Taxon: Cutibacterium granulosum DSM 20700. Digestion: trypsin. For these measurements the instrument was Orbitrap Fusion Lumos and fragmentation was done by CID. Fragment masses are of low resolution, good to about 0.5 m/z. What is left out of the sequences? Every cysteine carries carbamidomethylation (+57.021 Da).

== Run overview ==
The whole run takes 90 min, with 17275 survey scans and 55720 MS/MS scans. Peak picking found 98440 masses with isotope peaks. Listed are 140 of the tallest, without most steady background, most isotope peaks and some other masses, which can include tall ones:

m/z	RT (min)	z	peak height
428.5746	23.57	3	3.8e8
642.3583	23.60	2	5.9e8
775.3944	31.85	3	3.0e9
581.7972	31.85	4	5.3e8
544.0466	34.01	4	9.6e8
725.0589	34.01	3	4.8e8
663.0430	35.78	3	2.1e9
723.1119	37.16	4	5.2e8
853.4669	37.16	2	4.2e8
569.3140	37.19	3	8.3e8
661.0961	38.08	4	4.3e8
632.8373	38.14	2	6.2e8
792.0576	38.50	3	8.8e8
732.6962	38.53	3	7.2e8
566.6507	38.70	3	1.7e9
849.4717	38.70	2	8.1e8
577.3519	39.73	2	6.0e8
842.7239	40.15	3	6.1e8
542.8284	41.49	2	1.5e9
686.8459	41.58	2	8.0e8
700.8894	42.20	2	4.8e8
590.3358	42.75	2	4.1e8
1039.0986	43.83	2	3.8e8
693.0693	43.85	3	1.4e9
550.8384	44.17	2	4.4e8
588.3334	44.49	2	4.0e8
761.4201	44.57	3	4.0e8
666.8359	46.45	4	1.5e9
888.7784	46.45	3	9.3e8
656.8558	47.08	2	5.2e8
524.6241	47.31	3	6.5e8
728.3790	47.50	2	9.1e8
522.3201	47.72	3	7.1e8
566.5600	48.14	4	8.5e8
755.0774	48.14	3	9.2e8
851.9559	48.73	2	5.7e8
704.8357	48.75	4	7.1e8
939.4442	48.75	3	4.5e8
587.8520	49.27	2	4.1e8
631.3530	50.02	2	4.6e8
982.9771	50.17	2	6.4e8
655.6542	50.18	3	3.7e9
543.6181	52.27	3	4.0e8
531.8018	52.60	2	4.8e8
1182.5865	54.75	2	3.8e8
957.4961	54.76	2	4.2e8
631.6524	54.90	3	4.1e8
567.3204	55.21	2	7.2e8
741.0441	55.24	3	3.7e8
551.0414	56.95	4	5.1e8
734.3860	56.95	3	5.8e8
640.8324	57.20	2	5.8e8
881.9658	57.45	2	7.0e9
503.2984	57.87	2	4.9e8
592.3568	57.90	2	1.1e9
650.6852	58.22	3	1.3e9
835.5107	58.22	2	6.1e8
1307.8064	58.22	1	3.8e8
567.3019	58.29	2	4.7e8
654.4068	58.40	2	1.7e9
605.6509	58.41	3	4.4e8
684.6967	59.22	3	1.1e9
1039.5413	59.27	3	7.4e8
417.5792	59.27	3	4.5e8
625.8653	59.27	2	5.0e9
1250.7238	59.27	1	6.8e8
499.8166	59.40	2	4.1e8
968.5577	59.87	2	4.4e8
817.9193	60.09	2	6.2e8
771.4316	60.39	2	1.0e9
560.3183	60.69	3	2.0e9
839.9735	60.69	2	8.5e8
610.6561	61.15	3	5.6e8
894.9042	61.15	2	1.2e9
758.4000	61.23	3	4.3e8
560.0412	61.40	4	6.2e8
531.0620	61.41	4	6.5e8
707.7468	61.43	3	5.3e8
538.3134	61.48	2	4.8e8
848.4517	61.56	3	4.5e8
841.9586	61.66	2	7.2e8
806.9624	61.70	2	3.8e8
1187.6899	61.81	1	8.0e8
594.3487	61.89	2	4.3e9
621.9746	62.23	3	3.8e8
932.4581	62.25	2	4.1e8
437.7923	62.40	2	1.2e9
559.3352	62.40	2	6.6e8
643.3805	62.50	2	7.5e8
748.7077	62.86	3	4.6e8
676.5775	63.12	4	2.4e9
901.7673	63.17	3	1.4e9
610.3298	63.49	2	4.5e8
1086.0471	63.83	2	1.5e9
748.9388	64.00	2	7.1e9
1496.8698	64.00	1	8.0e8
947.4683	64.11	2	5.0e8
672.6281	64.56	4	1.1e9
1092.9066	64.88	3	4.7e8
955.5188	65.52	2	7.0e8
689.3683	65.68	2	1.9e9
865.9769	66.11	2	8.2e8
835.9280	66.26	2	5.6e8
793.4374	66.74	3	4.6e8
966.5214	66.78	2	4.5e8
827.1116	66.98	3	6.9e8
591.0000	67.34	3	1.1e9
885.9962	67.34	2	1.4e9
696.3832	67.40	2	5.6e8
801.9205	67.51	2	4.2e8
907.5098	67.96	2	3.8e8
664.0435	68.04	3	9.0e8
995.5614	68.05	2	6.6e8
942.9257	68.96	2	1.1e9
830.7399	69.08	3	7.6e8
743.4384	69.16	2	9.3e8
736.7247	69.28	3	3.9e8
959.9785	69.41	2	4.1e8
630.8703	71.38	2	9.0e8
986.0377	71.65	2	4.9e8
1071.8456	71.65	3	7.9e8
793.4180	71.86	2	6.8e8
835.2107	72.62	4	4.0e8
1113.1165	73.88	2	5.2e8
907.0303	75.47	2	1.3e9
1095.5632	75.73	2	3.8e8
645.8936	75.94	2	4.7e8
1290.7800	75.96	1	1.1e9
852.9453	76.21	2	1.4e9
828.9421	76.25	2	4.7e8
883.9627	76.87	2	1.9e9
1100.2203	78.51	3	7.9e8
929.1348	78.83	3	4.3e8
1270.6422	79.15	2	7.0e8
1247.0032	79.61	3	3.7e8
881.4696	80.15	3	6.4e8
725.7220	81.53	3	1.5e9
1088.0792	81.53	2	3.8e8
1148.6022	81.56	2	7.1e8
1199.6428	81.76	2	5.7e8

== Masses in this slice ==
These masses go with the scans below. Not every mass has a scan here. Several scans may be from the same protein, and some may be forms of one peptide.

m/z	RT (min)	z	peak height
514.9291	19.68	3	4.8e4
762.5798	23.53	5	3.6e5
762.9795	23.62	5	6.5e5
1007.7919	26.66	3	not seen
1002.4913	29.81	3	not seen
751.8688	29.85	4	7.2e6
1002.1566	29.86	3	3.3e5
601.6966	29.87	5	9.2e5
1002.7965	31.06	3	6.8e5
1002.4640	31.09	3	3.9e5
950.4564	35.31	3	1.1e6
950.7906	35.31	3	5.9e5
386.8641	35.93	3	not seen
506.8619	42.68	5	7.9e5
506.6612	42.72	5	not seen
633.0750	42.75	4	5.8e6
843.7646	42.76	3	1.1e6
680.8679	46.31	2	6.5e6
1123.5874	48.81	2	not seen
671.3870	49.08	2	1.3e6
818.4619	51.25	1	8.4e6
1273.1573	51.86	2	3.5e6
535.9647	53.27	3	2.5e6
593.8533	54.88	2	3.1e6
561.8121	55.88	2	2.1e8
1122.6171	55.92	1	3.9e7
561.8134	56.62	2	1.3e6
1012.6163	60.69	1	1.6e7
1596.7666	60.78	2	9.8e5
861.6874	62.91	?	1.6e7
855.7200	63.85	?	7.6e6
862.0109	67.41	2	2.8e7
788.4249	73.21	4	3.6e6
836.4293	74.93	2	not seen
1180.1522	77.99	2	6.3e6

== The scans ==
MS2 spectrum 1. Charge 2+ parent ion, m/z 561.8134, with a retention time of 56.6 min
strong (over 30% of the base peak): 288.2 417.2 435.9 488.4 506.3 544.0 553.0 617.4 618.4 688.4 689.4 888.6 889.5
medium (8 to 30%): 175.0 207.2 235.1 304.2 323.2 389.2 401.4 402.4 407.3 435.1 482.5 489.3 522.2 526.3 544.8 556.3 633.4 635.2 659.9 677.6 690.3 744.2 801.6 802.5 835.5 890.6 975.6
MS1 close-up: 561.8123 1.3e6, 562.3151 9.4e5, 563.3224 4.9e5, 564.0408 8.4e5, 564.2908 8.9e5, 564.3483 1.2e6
Proposed peptide: FSSLAESLLR [0.99]
Fragment ions:
688.4 y6
617.4 y5
888.6 y8
553.0 parent-H2O^2
488.4 y4
689.4 y6+i
288.2 y2
618.4 y5+i
889.5 y8+i
417.2 b4-H2O
506.3 b5
401.4 y3
235.1 b2
801.6 y7
835.5 b8
635.2 b6
207.2 a2
304.2 b3-H2O
407.3 a4
175.0 y1
975.6 y9
802.5 y7+i

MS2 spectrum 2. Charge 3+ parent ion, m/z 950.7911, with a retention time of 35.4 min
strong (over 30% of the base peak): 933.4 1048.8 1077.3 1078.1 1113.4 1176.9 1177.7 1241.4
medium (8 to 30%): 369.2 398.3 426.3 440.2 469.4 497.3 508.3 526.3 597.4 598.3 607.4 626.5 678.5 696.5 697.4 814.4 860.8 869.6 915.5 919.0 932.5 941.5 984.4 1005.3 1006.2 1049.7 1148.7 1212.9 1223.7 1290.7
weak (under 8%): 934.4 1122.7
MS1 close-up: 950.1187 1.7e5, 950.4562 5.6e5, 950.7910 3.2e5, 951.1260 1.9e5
Proposed peptide: VGIVGAGAAGSGDLVEAESSHDETAQHQR picked at isotope +2 [0.45]; VGIVGAGAAGSGDLVEAESSHDETAQ(+0.98)HQR picked at isotope +1 [0.30]; VGIVGAGAAGSGDLVEAESSHDETAQHQ(+0.98)R picked at isotope +1 [0.15]
Fragment ions for the leading candidate:
1077.3 y20^2
1176.9 y23^2
933.4 b21^2
1048.8 y19^2
696.5 b9
1005.3 y18^2
919.0 y16^2
678.5 b9-H2O
607.4 b8-H2O
497.3 b6
469.4 a6
860.8 y26^3
398.3 a5
369.2 b4
597.4 a8
526.3 a7
869.6 y7
426.3 b5
440.2 y3
984.4 y8

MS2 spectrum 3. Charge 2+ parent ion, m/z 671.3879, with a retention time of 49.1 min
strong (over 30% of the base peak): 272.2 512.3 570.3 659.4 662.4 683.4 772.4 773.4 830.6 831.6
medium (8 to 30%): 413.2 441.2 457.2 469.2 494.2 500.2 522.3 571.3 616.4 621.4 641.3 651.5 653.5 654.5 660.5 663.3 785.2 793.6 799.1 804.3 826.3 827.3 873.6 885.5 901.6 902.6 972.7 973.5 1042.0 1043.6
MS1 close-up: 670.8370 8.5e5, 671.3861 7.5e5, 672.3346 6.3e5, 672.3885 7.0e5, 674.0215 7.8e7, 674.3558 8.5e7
Proposed peptide: AVGAAAAFIPVAQR [0.90]
Fragment ions:
570.3 y5
772.4 b9
830.6 y7
683.4 y6
512.3 b7
659.4 b8
831.6 y7+i
662.4 parent-H2O^2
773.4 b9+i
901.6 y8
571.3 y5+i
441.2 b6
902.6 y8+i
972.7 y9
641.3 b8-H2O
660.5 b8+i
522.3 y10^2
413.2 a6
973.5 y9+i
494.2 b7-H2O
1043.6 y10

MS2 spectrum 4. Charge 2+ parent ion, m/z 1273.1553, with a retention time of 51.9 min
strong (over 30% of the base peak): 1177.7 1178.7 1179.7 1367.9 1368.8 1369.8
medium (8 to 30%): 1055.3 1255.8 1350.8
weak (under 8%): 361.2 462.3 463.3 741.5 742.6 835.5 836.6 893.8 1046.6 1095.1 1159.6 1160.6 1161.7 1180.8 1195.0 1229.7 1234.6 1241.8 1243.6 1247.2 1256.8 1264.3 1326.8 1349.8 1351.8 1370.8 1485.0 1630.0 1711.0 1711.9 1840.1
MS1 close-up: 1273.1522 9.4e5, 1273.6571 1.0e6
Proposed peptide: no confident match

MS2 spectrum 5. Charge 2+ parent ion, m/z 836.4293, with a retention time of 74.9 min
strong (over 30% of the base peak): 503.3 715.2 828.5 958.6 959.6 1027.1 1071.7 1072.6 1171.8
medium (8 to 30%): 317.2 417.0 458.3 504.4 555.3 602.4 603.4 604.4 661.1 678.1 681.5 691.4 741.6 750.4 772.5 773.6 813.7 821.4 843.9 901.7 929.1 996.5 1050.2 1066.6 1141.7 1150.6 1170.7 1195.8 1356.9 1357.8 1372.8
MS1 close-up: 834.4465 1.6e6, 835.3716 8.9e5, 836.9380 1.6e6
Proposed peptide: none found

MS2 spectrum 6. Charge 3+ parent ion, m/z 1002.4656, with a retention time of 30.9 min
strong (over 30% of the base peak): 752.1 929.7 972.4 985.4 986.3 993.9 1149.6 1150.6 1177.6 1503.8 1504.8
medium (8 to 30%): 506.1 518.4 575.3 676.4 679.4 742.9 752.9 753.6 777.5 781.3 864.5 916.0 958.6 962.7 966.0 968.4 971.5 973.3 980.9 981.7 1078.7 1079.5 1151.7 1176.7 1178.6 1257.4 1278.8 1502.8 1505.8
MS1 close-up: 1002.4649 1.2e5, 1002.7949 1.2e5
Proposed peptide: ADYRPGTDTTAPQEPQTPSQGMTGQAGSR [0.90]
Fragment ions:
752.1 y15^2
1503.8 b14
1149.6 b11
1504.8 b14+i
1176.7 y12
864.5 y9
1502.8 y15
1079.5 y11
518.4 y5
1078.7 b10
676.4 y7

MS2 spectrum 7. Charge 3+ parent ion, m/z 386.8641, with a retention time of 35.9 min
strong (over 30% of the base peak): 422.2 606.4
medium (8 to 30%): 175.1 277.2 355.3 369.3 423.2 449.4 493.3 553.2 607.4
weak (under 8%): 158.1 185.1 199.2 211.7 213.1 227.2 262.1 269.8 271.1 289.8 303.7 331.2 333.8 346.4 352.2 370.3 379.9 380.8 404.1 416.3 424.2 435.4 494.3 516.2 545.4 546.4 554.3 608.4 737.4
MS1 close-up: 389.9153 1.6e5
Proposed peptide: LHLELMCSR [0.99]
Fragment ions:
422.2 y3
606.4 b5
175.1 y1
369.3 b6^2
423.2 y3+i
553.2 y4
607.4 b5+i
493.3 b4
449.4 b7^2
277.2 y4^2
262.1 y2
737.4 b6
303.7 b5^2
211.7 y3^2
333.8 y5^2
494.3 b4+i
158.1 y1-NH3
554.3 y4+i

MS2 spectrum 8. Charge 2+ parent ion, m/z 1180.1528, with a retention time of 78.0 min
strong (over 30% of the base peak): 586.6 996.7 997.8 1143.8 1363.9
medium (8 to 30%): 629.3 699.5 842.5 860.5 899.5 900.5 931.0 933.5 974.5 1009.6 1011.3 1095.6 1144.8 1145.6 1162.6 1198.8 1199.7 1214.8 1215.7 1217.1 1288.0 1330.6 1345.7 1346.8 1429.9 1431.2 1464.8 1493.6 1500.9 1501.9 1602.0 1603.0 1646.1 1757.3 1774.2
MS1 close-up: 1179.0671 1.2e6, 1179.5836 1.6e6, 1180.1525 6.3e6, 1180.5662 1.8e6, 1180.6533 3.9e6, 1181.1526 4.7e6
Proposed peptide: LMGLELTTANTAFPSLLPALGTK [0.90]
Fragment ions:
996.7 y10
997.8 y10+i
1143.8 y11
586.6 y6
1363.9 b13
1500.9 y15
1145.6 b11
1346.8 b13-NH3
1429.9 y14
699.5 y7
1214.8 y12
1345.7 b13-H2O
1144.8 y11+i
1774.2 b17
1501.9 y15+i
1602.0 y16
1199.7 b12-NH3
1198.8 b12-H2O
629.3 a6

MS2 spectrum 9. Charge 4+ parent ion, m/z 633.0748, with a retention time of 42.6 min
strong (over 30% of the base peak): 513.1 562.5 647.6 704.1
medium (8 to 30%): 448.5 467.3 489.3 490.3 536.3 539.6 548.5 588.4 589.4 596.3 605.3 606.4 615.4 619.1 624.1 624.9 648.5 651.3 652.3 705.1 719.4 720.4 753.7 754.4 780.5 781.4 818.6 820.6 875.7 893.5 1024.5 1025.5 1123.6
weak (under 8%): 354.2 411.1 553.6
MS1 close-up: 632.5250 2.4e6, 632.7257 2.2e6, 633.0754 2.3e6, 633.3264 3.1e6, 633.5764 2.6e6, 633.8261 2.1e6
Proposed peptide: YRPDTFDEVIGQEHVTEPLKR [0.99]
Fragment ions:
704.1 y12^2
647.6 y11^2 or b11^2
562.5 b9^2
513.1 b8^2 or y4
780.5 b6
1024.5 b8
619.1 y10^2 or b10^2
753.7 y13^2
1123.6 b9
781.4 b6+i
1025.5 b8+i
615.4 b5-H2O
605.3 a5
875.7 y15^2
448.5 b7^2
553.6 b9-H2O^2

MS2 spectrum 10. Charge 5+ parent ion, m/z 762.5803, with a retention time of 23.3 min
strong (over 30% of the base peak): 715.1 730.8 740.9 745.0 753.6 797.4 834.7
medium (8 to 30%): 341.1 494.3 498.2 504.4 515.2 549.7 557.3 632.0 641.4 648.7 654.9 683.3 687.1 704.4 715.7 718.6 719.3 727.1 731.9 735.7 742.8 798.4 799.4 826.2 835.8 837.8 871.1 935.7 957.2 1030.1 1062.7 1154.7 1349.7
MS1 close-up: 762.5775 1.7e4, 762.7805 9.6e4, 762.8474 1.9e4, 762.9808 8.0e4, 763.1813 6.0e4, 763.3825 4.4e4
Proposed peptide: WPSGERPARPGRPASAPQGADPGRGESTADGGPAPATAR [0.60]
Fragment ions:
834.7 y18^2
715.1 b21^3
797.4 y9
515.2 y5
798.4 y9+i
498.2 y5-NH3
1062.7 b21-H2O^2
683.3 y7
557.3 b5

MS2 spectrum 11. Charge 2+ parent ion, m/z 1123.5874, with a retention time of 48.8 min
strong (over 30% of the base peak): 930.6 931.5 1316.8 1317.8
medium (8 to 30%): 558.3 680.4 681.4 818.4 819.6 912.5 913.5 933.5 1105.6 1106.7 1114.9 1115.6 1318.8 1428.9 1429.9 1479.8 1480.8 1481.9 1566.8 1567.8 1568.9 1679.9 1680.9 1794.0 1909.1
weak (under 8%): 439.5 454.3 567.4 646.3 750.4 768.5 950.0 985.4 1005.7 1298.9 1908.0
Proposed peptide: KPIDLLSYPSQADATTNVAGGK [0.99]
Fragment ions:
1316.8 y14
1317.8 y14+i
930.6 b8
931.5 b8+i
680.4 b6
1566.8 y16
912.5 b8-H2O
818.4 y9
1567.8 y16+i
1479.8 y15
1428.9 b13
681.4 b6+i
933.5 y10
1909.1 y19+i
1679.9 y17
750.4 b7-NH3
567.4 b5
646.3 y7
1908.0 y19
454.3 b4
1298.9 y14-H2O

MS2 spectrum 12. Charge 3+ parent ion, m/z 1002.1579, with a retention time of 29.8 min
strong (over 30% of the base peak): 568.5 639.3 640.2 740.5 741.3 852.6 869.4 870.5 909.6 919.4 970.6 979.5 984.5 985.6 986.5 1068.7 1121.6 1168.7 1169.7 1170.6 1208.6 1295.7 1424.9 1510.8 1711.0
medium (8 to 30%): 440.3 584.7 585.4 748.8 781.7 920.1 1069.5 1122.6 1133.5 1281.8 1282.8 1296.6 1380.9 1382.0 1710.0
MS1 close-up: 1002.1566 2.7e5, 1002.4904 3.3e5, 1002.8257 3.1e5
Proposed peptide: RVGIVGAGAAGSGDLVEAESSHDETAQHQR [0.99]
Fragment ions:
869.4 y7
984.5 y8
1168.7 b14
919.4 y16^2
740.5 y6
985.6 y8+i
1169.7 b14+i
852.6 b10
1295.7 y11
870.5 y7+i
639.3 y5
1208.6 y10
1121.6 y9
568.5 y4
1424.9 y29^2
1068.7 b23^2
909.6 b11
1133.5 b24^2
1296.6 y11+i
1380.9 b16
584.7 b14^2
1122.6 y9+i
1382.0 b16+i
1710.0 b19
1281.8 b15
440.3 y3
781.7 b9

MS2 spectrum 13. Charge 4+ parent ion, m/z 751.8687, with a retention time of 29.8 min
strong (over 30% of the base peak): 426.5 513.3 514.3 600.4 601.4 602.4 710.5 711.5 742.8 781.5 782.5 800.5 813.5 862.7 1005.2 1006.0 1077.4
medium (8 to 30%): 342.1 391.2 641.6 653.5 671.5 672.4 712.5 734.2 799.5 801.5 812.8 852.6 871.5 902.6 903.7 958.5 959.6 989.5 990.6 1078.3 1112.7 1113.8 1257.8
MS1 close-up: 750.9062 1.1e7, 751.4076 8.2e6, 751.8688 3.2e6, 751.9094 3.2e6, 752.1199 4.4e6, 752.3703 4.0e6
Proposed peptide: RVGIVGAGAAGSGDLVEAESSHDETAQHQR [0.90]
Fragment ions:
1077.4 y20^2
781.5 b9
710.5 b8
1005.2 y18^2
711.5 b8+i
862.7 y15^2
426.5 b4
653.5 b7
852.6 b10
391.2 b9^2
641.6 b15^2
1112.7 y21^2

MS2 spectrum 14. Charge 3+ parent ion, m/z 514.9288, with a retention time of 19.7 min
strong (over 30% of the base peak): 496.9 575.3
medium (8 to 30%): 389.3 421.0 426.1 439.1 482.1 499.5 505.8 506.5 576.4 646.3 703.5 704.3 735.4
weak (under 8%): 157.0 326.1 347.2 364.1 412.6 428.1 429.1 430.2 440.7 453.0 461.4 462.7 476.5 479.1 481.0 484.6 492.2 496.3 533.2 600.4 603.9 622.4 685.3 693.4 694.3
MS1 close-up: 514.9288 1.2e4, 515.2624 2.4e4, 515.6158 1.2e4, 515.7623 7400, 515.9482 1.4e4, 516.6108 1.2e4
Proposed peptide: LAHQTAAM(+15.99)GAGELTR [0.99]
Fragment ions:
496.9 y10^2
575.3 y5
426.1 y8^2
646.3 y6
389.3 y3
421.0 b8^2
576.4 y5+i
693.4 b7
461.4 y9^2
622.4 b6
347.2 b7^2

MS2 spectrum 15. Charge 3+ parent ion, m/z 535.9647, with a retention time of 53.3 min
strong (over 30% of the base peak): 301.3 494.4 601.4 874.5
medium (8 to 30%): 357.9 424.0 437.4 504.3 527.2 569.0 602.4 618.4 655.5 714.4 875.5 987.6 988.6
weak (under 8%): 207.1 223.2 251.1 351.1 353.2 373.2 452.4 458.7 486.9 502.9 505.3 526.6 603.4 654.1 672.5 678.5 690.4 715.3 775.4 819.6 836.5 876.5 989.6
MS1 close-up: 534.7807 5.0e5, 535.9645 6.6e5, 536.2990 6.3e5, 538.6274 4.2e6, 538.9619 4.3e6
Proposed peptide: EGIAVDHAVLPMVVR [0.99]
Fragment ions:
601.4 y5
301.3 y5^2
874.5 b9-H2O
494.4 b10-H2O^2
602.4 y5+i
987.6 b10-H2O
357.9 y6^2
875.5 b9-H2O+i
988.6 b10-H2O+i
714.4 y6
569.0 y10^2
504.3 y4
618.4 y11^2
654.1 y12^2
452.4 b5-H2O
373.2 y3
775.4 b8-H2O
715.3 y6+i

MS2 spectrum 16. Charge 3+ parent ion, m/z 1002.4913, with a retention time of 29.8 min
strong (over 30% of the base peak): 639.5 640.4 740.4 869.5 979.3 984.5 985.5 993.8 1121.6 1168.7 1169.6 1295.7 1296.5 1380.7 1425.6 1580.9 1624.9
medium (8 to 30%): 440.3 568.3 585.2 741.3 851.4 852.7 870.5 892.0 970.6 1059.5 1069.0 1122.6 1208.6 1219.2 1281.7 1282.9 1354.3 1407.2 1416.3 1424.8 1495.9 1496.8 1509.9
Proposed peptide: RVGIVGAGAAGSGDLVEAESSHDETAQHQR picked at isotope +1 [0.99]
Fragment ions:
869.5 y7
740.4 y6
984.5 y8
1168.7 b14
1295.7 y11
1121.6 y9
1169.6 b14+i
639.5 y5
1624.9 y14
985.5 y8+i
1580.9 b18
1208.6 y10
568.3 y4
1424.8 y29^2 or y12
1122.6 y9+i
440.3 y3
870.5 y7+i
851.4 y7-H2O
741.3 y6+i
1509.9 b17
1495.9 y13
1219.2 b26^2
1059.5 b23-H2O^2
852.7 b10
585.2 b14^2

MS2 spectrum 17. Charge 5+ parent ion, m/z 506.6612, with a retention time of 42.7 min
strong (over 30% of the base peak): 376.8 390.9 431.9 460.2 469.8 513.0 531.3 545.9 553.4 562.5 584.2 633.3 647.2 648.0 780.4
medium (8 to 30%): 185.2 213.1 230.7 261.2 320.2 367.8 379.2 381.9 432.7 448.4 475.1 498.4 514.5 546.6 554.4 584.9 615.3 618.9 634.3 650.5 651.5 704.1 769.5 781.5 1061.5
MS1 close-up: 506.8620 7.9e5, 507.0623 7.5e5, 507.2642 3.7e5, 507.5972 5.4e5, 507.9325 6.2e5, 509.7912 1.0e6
Same neutral mass as scan 9, at another charge and at about the same time. Shared peaks include that scan's b6, b7^2, b9^2 and y12^2.
Proposed peptide: YRPDTFDEVIGQEHVTEPLKR [0.90]
Fragment ions:
469.8 y12^3
562.5 b9^2
584.2 y15^3
390.9 b6^2
647.2 b11^2 or y11^2
633.3 b5
780.4 b6
513.0 b8^2 or y4
545.9 y14^3
618.9 y10^2 or b10^2
448.4 b7^2
320.2 b2
704.1 y12^2
781.5 b6+i
615.3 b5-H2O
634.3 b5+i

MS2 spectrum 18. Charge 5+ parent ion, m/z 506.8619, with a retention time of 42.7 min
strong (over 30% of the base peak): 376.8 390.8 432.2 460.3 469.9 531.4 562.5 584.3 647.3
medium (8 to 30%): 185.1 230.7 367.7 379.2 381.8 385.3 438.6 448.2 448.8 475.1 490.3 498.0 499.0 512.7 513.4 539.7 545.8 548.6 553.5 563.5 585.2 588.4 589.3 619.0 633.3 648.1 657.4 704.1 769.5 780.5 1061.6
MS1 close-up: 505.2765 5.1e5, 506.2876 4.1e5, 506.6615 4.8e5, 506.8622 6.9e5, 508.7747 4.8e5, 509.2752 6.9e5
Proposed peptide: YRPDTFDEVIGQEHVTEPLKR picked at isotope +1 [0.99]
Fragment ions:
469.9 y12^3
584.3 y15^3
432.2 y11^3
562.5 b9^2
647.3 y11^2 or b11^2
390.8 b6^2
633.3 b5
619.0 b10^2 or y10^2
448.2 b7^2
704.1 y12^2
780.5 b6
512.7 b8^2
513.4 y4
490.3 y8^2

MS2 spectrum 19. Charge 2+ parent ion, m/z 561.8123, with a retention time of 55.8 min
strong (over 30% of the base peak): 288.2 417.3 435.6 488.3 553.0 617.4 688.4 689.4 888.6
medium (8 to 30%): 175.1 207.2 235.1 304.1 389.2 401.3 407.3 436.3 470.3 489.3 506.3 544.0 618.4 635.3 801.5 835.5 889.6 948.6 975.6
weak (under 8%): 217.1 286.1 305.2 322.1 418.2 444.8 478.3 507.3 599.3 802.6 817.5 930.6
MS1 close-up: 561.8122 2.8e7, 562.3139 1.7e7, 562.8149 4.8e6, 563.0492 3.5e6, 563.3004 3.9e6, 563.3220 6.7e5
Same precursor as scan 1. Shared peaks include scan 1's y2, y3, y4, y5, y6, y7, y8 and y9.
Proposed peptide: FSSLAESLLR [0.99]
Fragment ions:
688.4 y6
617.4 y5
888.6 y8
488.3 y4
553.0 parent-H2O^2
417.3 b4-H2O
288.2 y2
689.4 y6+i
235.1 b2
889.6 y8+i
506.3 b5
618.4 y5+i
304.1 b3-H2O
401.3 y3
801.5 y7
635.3 b6
407.3 a4
207.2 a2
489.3 y4+i
470.3 y4-H2O
835.5 b8
948.6 b9
175.1 y1
975.6 y9
802.6 y7+i
444.8 y8^2
817.5 b8-H2O
478.3 a5
322.1 b3
930.6 b9-H2O
599.3 y5-H2O
217.1 b2-H2O
507.3 b5+i

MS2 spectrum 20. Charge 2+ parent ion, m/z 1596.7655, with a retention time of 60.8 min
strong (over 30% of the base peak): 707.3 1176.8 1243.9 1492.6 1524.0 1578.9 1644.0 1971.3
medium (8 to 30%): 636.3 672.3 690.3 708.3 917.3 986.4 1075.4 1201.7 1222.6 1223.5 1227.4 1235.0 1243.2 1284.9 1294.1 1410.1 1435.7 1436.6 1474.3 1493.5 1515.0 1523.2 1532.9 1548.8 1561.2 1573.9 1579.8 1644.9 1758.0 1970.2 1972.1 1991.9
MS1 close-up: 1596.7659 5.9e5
Proposed peptide: unassigned

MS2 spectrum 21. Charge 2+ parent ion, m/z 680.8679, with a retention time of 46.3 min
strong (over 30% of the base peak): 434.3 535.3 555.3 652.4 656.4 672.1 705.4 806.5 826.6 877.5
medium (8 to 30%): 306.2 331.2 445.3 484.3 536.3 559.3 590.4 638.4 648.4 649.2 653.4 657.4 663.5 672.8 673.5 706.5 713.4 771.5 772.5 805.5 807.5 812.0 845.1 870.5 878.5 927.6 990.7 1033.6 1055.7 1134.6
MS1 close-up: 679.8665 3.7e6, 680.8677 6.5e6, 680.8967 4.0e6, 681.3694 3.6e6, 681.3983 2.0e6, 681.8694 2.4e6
Proposed peptide: AAEVLATGLTQMR [0.99]
Fragment ions:
672.1 parent-H2O^2
705.4 y6
806.5 y7
535.3 y4
656.4 b7
826.6 b9
555.3 b6
877.5 y8
434.3 y3
484.3 b5
648.4 y5
306.2 y2
927.6 b10
638.4 b7-H2O
1055.7 b11
990.7 y9
713.4 b8
706.5 y6+i
807.5 y7+i
657.4 b7+i
536.3 y4+i
649.2 y5+i
878.5 y8+i

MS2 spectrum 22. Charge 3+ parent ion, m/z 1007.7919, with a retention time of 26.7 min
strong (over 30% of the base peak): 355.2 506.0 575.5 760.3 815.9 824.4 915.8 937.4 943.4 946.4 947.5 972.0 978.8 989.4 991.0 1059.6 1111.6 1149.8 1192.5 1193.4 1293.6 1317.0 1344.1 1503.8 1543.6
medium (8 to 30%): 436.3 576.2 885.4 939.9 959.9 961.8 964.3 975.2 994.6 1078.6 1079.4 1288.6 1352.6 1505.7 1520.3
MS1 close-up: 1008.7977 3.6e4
Against scan 6, the neutral mass is about 15.98 Da heavier. Shared peaks include scan 6's b10, b11 and b14. Shifted by that mass, divided by the ion's charge: that scan's y12 to 1192.5, y15^2 to 760.3.
Proposed peptide: ADYRPGTDTTAPQEPQTPSQGM(+15.99)TGQAGSR [0.90]
Fragment ions:
1149.8 b11
1192.5 y12
1503.8 b14
1293.6 y13
915.8 b17^2
824.4 y16^2
937.4 y18^2
1317.0 b25^2
760.3 y15^2
575.5 y6 or b11^2
1352.6 b26^2
1078.6 b10
964.3 b18^2
939.9 y27-H2O^3

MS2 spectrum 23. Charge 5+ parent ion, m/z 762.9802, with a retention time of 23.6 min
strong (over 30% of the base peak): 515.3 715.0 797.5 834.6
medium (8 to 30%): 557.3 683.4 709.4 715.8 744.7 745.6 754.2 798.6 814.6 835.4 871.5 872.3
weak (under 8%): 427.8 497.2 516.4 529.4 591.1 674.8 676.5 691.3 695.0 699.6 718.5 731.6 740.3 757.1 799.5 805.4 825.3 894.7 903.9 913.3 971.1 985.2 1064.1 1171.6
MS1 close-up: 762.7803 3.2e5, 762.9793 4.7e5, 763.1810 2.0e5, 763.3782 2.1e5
Proposed peptide: WPSGERPARPGRPASAPQGADPGRGESTADGGPAPATAR picked at isotope +2 [0.85]
Fragment ions:
834.6 y18^2
797.5 y9
715.0 b21^3
515.3 y5
798.6 y9+i
683.4 y7
557.3 b5
740.3 y8
516.4 y5+i
497.2 y5-H2O
1171.6 y13

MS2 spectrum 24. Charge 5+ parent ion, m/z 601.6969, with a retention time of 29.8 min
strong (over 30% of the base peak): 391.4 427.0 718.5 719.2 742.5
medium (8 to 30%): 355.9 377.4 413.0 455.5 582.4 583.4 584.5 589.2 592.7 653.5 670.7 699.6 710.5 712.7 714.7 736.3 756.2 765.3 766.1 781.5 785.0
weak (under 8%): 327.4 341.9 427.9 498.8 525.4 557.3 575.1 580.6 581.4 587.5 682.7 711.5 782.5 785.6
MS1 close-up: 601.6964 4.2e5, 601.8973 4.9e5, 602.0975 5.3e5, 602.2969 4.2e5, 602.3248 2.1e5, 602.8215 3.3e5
The same neutral mass as scan 13, in a different charge state and at about the same time. Recurring here: that scan's b7, b8, b9 and b9^2.
Proposed peptide: RVGIVGAGAAGSGDLVEAESSHDETAQHQR [0.90]
Fragment ions:
718.5 y20^3
742.5 y21^3
427.0 b10^2
391.4 b9^2
785.0 y23^3
699.6 y19^3
710.5 b8
781.5 b9
653.5 b7
355.9 b8^2
582.4 b6
455.5 b11^2
525.4 b5
327.4 b7^2
711.5 b8+i
782.5 b9+i

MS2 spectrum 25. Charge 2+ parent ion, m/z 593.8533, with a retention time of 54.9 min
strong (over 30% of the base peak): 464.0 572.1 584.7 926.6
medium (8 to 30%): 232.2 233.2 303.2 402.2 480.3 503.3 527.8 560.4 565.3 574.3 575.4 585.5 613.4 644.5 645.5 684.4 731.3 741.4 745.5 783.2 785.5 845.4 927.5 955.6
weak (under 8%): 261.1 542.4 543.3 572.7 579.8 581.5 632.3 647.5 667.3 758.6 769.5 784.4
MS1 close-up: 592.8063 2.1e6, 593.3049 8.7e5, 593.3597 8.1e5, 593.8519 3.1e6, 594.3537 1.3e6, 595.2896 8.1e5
Proposed peptide: FLPALAATVAGR [0.99]
Fragment ions:
464.0 y10^2
584.7 parent-H2O^2
926.6 y10
613.4 b6
684.4 b7
645.5 y7
232.2 y2
955.6 b10
402.2 y4
741.4 y8-NH3
503.3 y5
574.3 y6
927.5 y10+i
303.2 y3
785.5 b8
758.6 y8
261.1 b2
542.4 b5

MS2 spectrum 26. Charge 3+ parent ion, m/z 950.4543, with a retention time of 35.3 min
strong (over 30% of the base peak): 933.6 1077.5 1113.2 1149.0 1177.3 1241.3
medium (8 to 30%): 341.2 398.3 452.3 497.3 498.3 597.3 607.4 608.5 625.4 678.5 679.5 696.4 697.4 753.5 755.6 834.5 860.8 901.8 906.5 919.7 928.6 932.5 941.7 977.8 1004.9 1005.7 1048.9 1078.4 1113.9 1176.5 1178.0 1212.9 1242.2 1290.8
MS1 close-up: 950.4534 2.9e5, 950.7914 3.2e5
Proposed peptide: VGIVGAGAAGSGDLVEAESSHDETAQHQ(+0.98)R [0.40]; VGIVGAGAAGSGDLVEAESSHDETAQ(+0.98)HQR [0.40]
Fragment ions for the leading candidate:
1077.5 y20^2
1177.3 y23^2
1241.3 y25^2
1113.2 y21^2
1149.0 y22^2
1005.7 y18^2
696.4 b9
1048.9 y19^2
1290.8 y26^2
625.4 b8
1212.9 y24^2
678.5 b9-H2O
398.3 a5
860.8 y26^3
597.3 a8
341.2 a4
753.5 b10
697.4 b9+i
497.3 b6
607.4 b8-H2O
919.7 y16^2

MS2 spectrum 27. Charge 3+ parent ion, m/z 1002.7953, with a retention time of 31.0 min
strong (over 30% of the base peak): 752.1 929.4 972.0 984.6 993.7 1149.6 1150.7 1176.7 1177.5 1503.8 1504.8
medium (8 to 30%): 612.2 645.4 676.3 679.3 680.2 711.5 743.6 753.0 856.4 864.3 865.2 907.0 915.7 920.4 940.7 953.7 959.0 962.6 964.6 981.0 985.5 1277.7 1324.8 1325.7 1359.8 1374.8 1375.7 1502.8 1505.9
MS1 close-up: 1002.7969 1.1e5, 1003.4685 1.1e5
Proposed peptide: ADYRPGTDTTAPQEPQTPSQGMTGQAGSR picked at isotope +1 [0.70]; ADYRPGTDTTAPQ(+0.98)EPQTPSQGMTGQAGSR [0.20]
Fragment ions for the leading candidate:
1149.6 b11
1503.8 b14
929.4 y18^2
1150.7 b11+i
1176.7 y12
752.1 y15^2
1504.8 b14+i
1177.5 y12+i
1502.8 y15
1374.8 b13
915.7 b17^2
1277.7 y13
676.3 y7
940.7 y27^3
1375.7 b13+i

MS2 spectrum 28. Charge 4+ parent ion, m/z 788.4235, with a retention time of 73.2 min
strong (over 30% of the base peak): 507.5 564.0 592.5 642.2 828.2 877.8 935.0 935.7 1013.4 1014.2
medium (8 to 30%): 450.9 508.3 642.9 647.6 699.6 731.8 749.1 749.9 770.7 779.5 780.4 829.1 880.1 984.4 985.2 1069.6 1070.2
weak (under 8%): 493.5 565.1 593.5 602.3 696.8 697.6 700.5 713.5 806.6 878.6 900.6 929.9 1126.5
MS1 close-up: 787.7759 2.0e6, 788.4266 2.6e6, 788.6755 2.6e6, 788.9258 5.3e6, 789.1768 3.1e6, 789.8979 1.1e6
Proposed peptide: HLHDVVAQLLGVDVDFVPVTGDVQTLAHR [0.90]
Fragment ions:
1013.4 y19^2 or b9
507.5 b9^2
564.0 b10^2
828.2 y15^2
642.2 b12^2
592.5 b11^2
935.0 y17^2
877.8 y16^2
770.7 y14^2
699.6 b13^2
749.1 b14^2
450.9 b8^2
647.6 y12^2
984.4 y18^2
880.1 b16^2
696.8 y13^2
602.3 b5
900.6 b8
929.9 b17^2

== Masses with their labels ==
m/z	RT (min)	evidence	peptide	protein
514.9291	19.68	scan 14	LAHQTAAM(+15.99)GAGELTR	DNA-directed DNA polymerase (U1GJV0)
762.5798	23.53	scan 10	WPSGERPARPGRPASAPQGADPGRGESTADGGPAPATAR (uncertain)	DNA-directed DNA polymerase (U1GJV0), if the peptide is right
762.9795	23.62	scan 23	WPSGERPARPGRPASAPQGADPGRGESTADGGPAPATAR picked at isotope +2	DNA-directed DNA polymerase (U1GJV0)
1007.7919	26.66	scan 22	ADYRPGTDTTAPQEPQTPSQGM(+15.99)TGQAGSR	DNA-directed DNA polymerase (U1GJV0)
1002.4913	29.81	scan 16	RVGIVGAGAAGSGDLVEAESSHDETAQHQR picked at isotope +1	DNA-directed DNA polymerase (U1GJV0)
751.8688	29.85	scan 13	RVGIVGAGAAGSGDLVEAESSHDETAQHQR	DNA-directed DNA polymerase (U1GJV0)
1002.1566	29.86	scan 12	RVGIVGAGAAGSGDLVEAESSHDETAQHQR	DNA-directed DNA polymerase (U1GJV0)
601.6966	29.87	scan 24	RVGIVGAGAAGSGDLVEAESSHDETAQHQR	DNA-directed DNA polymerase (U1GJV0)
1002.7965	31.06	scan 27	ADYRPGTDTTAPQEPQTPSQGMTGQAGSR picked at isotope +1 (uncertain)	DNA-directed DNA polymerase (U1GJV0)
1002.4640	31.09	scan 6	ADYRPGTDTTAPQEPQTPSQGMTGQAGSR	DNA-directed DNA polymerase (U1GJV0)
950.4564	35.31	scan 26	VGIVGAGAAGSGDLVEAESSHDETAQHQ(+0.98)R (only a guess)	DNA-directed DNA polymerase (U1GJV0), if the peptide is right
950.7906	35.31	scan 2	VGIVGAGAAGSGDLVEAESSHDETAQHQR picked at isotope +2 (uncertain)	DNA-directed DNA polymerase (U1GJV0)
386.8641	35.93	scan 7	LHLELMCSR	DNA-directed DNA polymerase (U1GJV0)
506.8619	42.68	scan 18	YRPDTFDEVIGQEHVTEPLKR picked at isotope +1	DNA-directed DNA polymerase (U1GJV0)
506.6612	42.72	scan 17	YRPDTFDEVIGQEHVTEPLKR	DNA-directed DNA polymerase (U1GJV0)
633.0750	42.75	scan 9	YRPDTFDEVIGQEHVTEPLKR	DNA-directed DNA polymerase (U1GJV0)
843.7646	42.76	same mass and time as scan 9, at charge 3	YRPDTFDEVIGQEHVTEPLKR	DNA-directed DNA polymerase (U1GJV0)
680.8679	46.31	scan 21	AAEVLATGLTQMR	DNA-directed DNA polymerase (U1GJV0)
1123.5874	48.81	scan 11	KPIDLLSYPSQADATTNVAGGK	ABC transporter substrate-binding protein (U1GFN3)
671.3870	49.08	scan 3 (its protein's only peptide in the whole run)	AVGAAAAFIPVAQR	Uncharacterized protein (U1GP63) (rests on one peptide)
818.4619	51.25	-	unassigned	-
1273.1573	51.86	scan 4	unassigned	-
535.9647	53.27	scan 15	EGIAVDHAVLPMVVR	DNA-directed DNA polymerase (U1GJV0)
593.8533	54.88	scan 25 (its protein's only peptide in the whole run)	FLPALAATVAGR	aroA (rests on one peptide)
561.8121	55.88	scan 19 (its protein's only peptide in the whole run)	FSSLAESLLR	DUF3618 domain-containing protein (U1F855) (rests on one peptide)
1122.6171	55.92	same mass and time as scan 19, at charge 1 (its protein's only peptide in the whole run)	FSSLAESLLR	DUF3618 domain-containing protein (U1F855) (rests on one peptide)
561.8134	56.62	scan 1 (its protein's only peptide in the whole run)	FSSLAESLLR	DUF3618 domain-containing protein (U1F855) (rests on one peptide)
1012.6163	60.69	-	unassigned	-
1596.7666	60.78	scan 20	unassigned	-
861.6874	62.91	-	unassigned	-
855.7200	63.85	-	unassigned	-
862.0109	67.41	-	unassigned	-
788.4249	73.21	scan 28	HLHDVVAQLLGVDVDFVPVTGDVQTLAHR	DNA-directed DNA polymerase (U1GJV0)
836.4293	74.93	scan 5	unassigned	-
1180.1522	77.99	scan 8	LMGLELTTANTAFPSLLPALGTK	ABC transporter substrate-binding protein (U1GFN3)

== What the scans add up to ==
- Scans 2, 6, 7, 9, 12, 13, 14, 15, 16, 17, 18, 21, 22, 23, 24, 27 and 28: 10 peptides of DNA-directed DNA polymerase (H641_04017, U1GJV0). These scans cover residues 152-172, 338-352, 462-489, 496-504, 527-595, 622-650 and 790-818 of its 1084 residues. Scans 10 and 26 may belong here too.
- Scans 8 and 11: 2 peptides of ABC transporter substrate-binding protein (H641_07662, U1GFN3). These scans cover residues 104-126 and 201-222 of its 310 residues.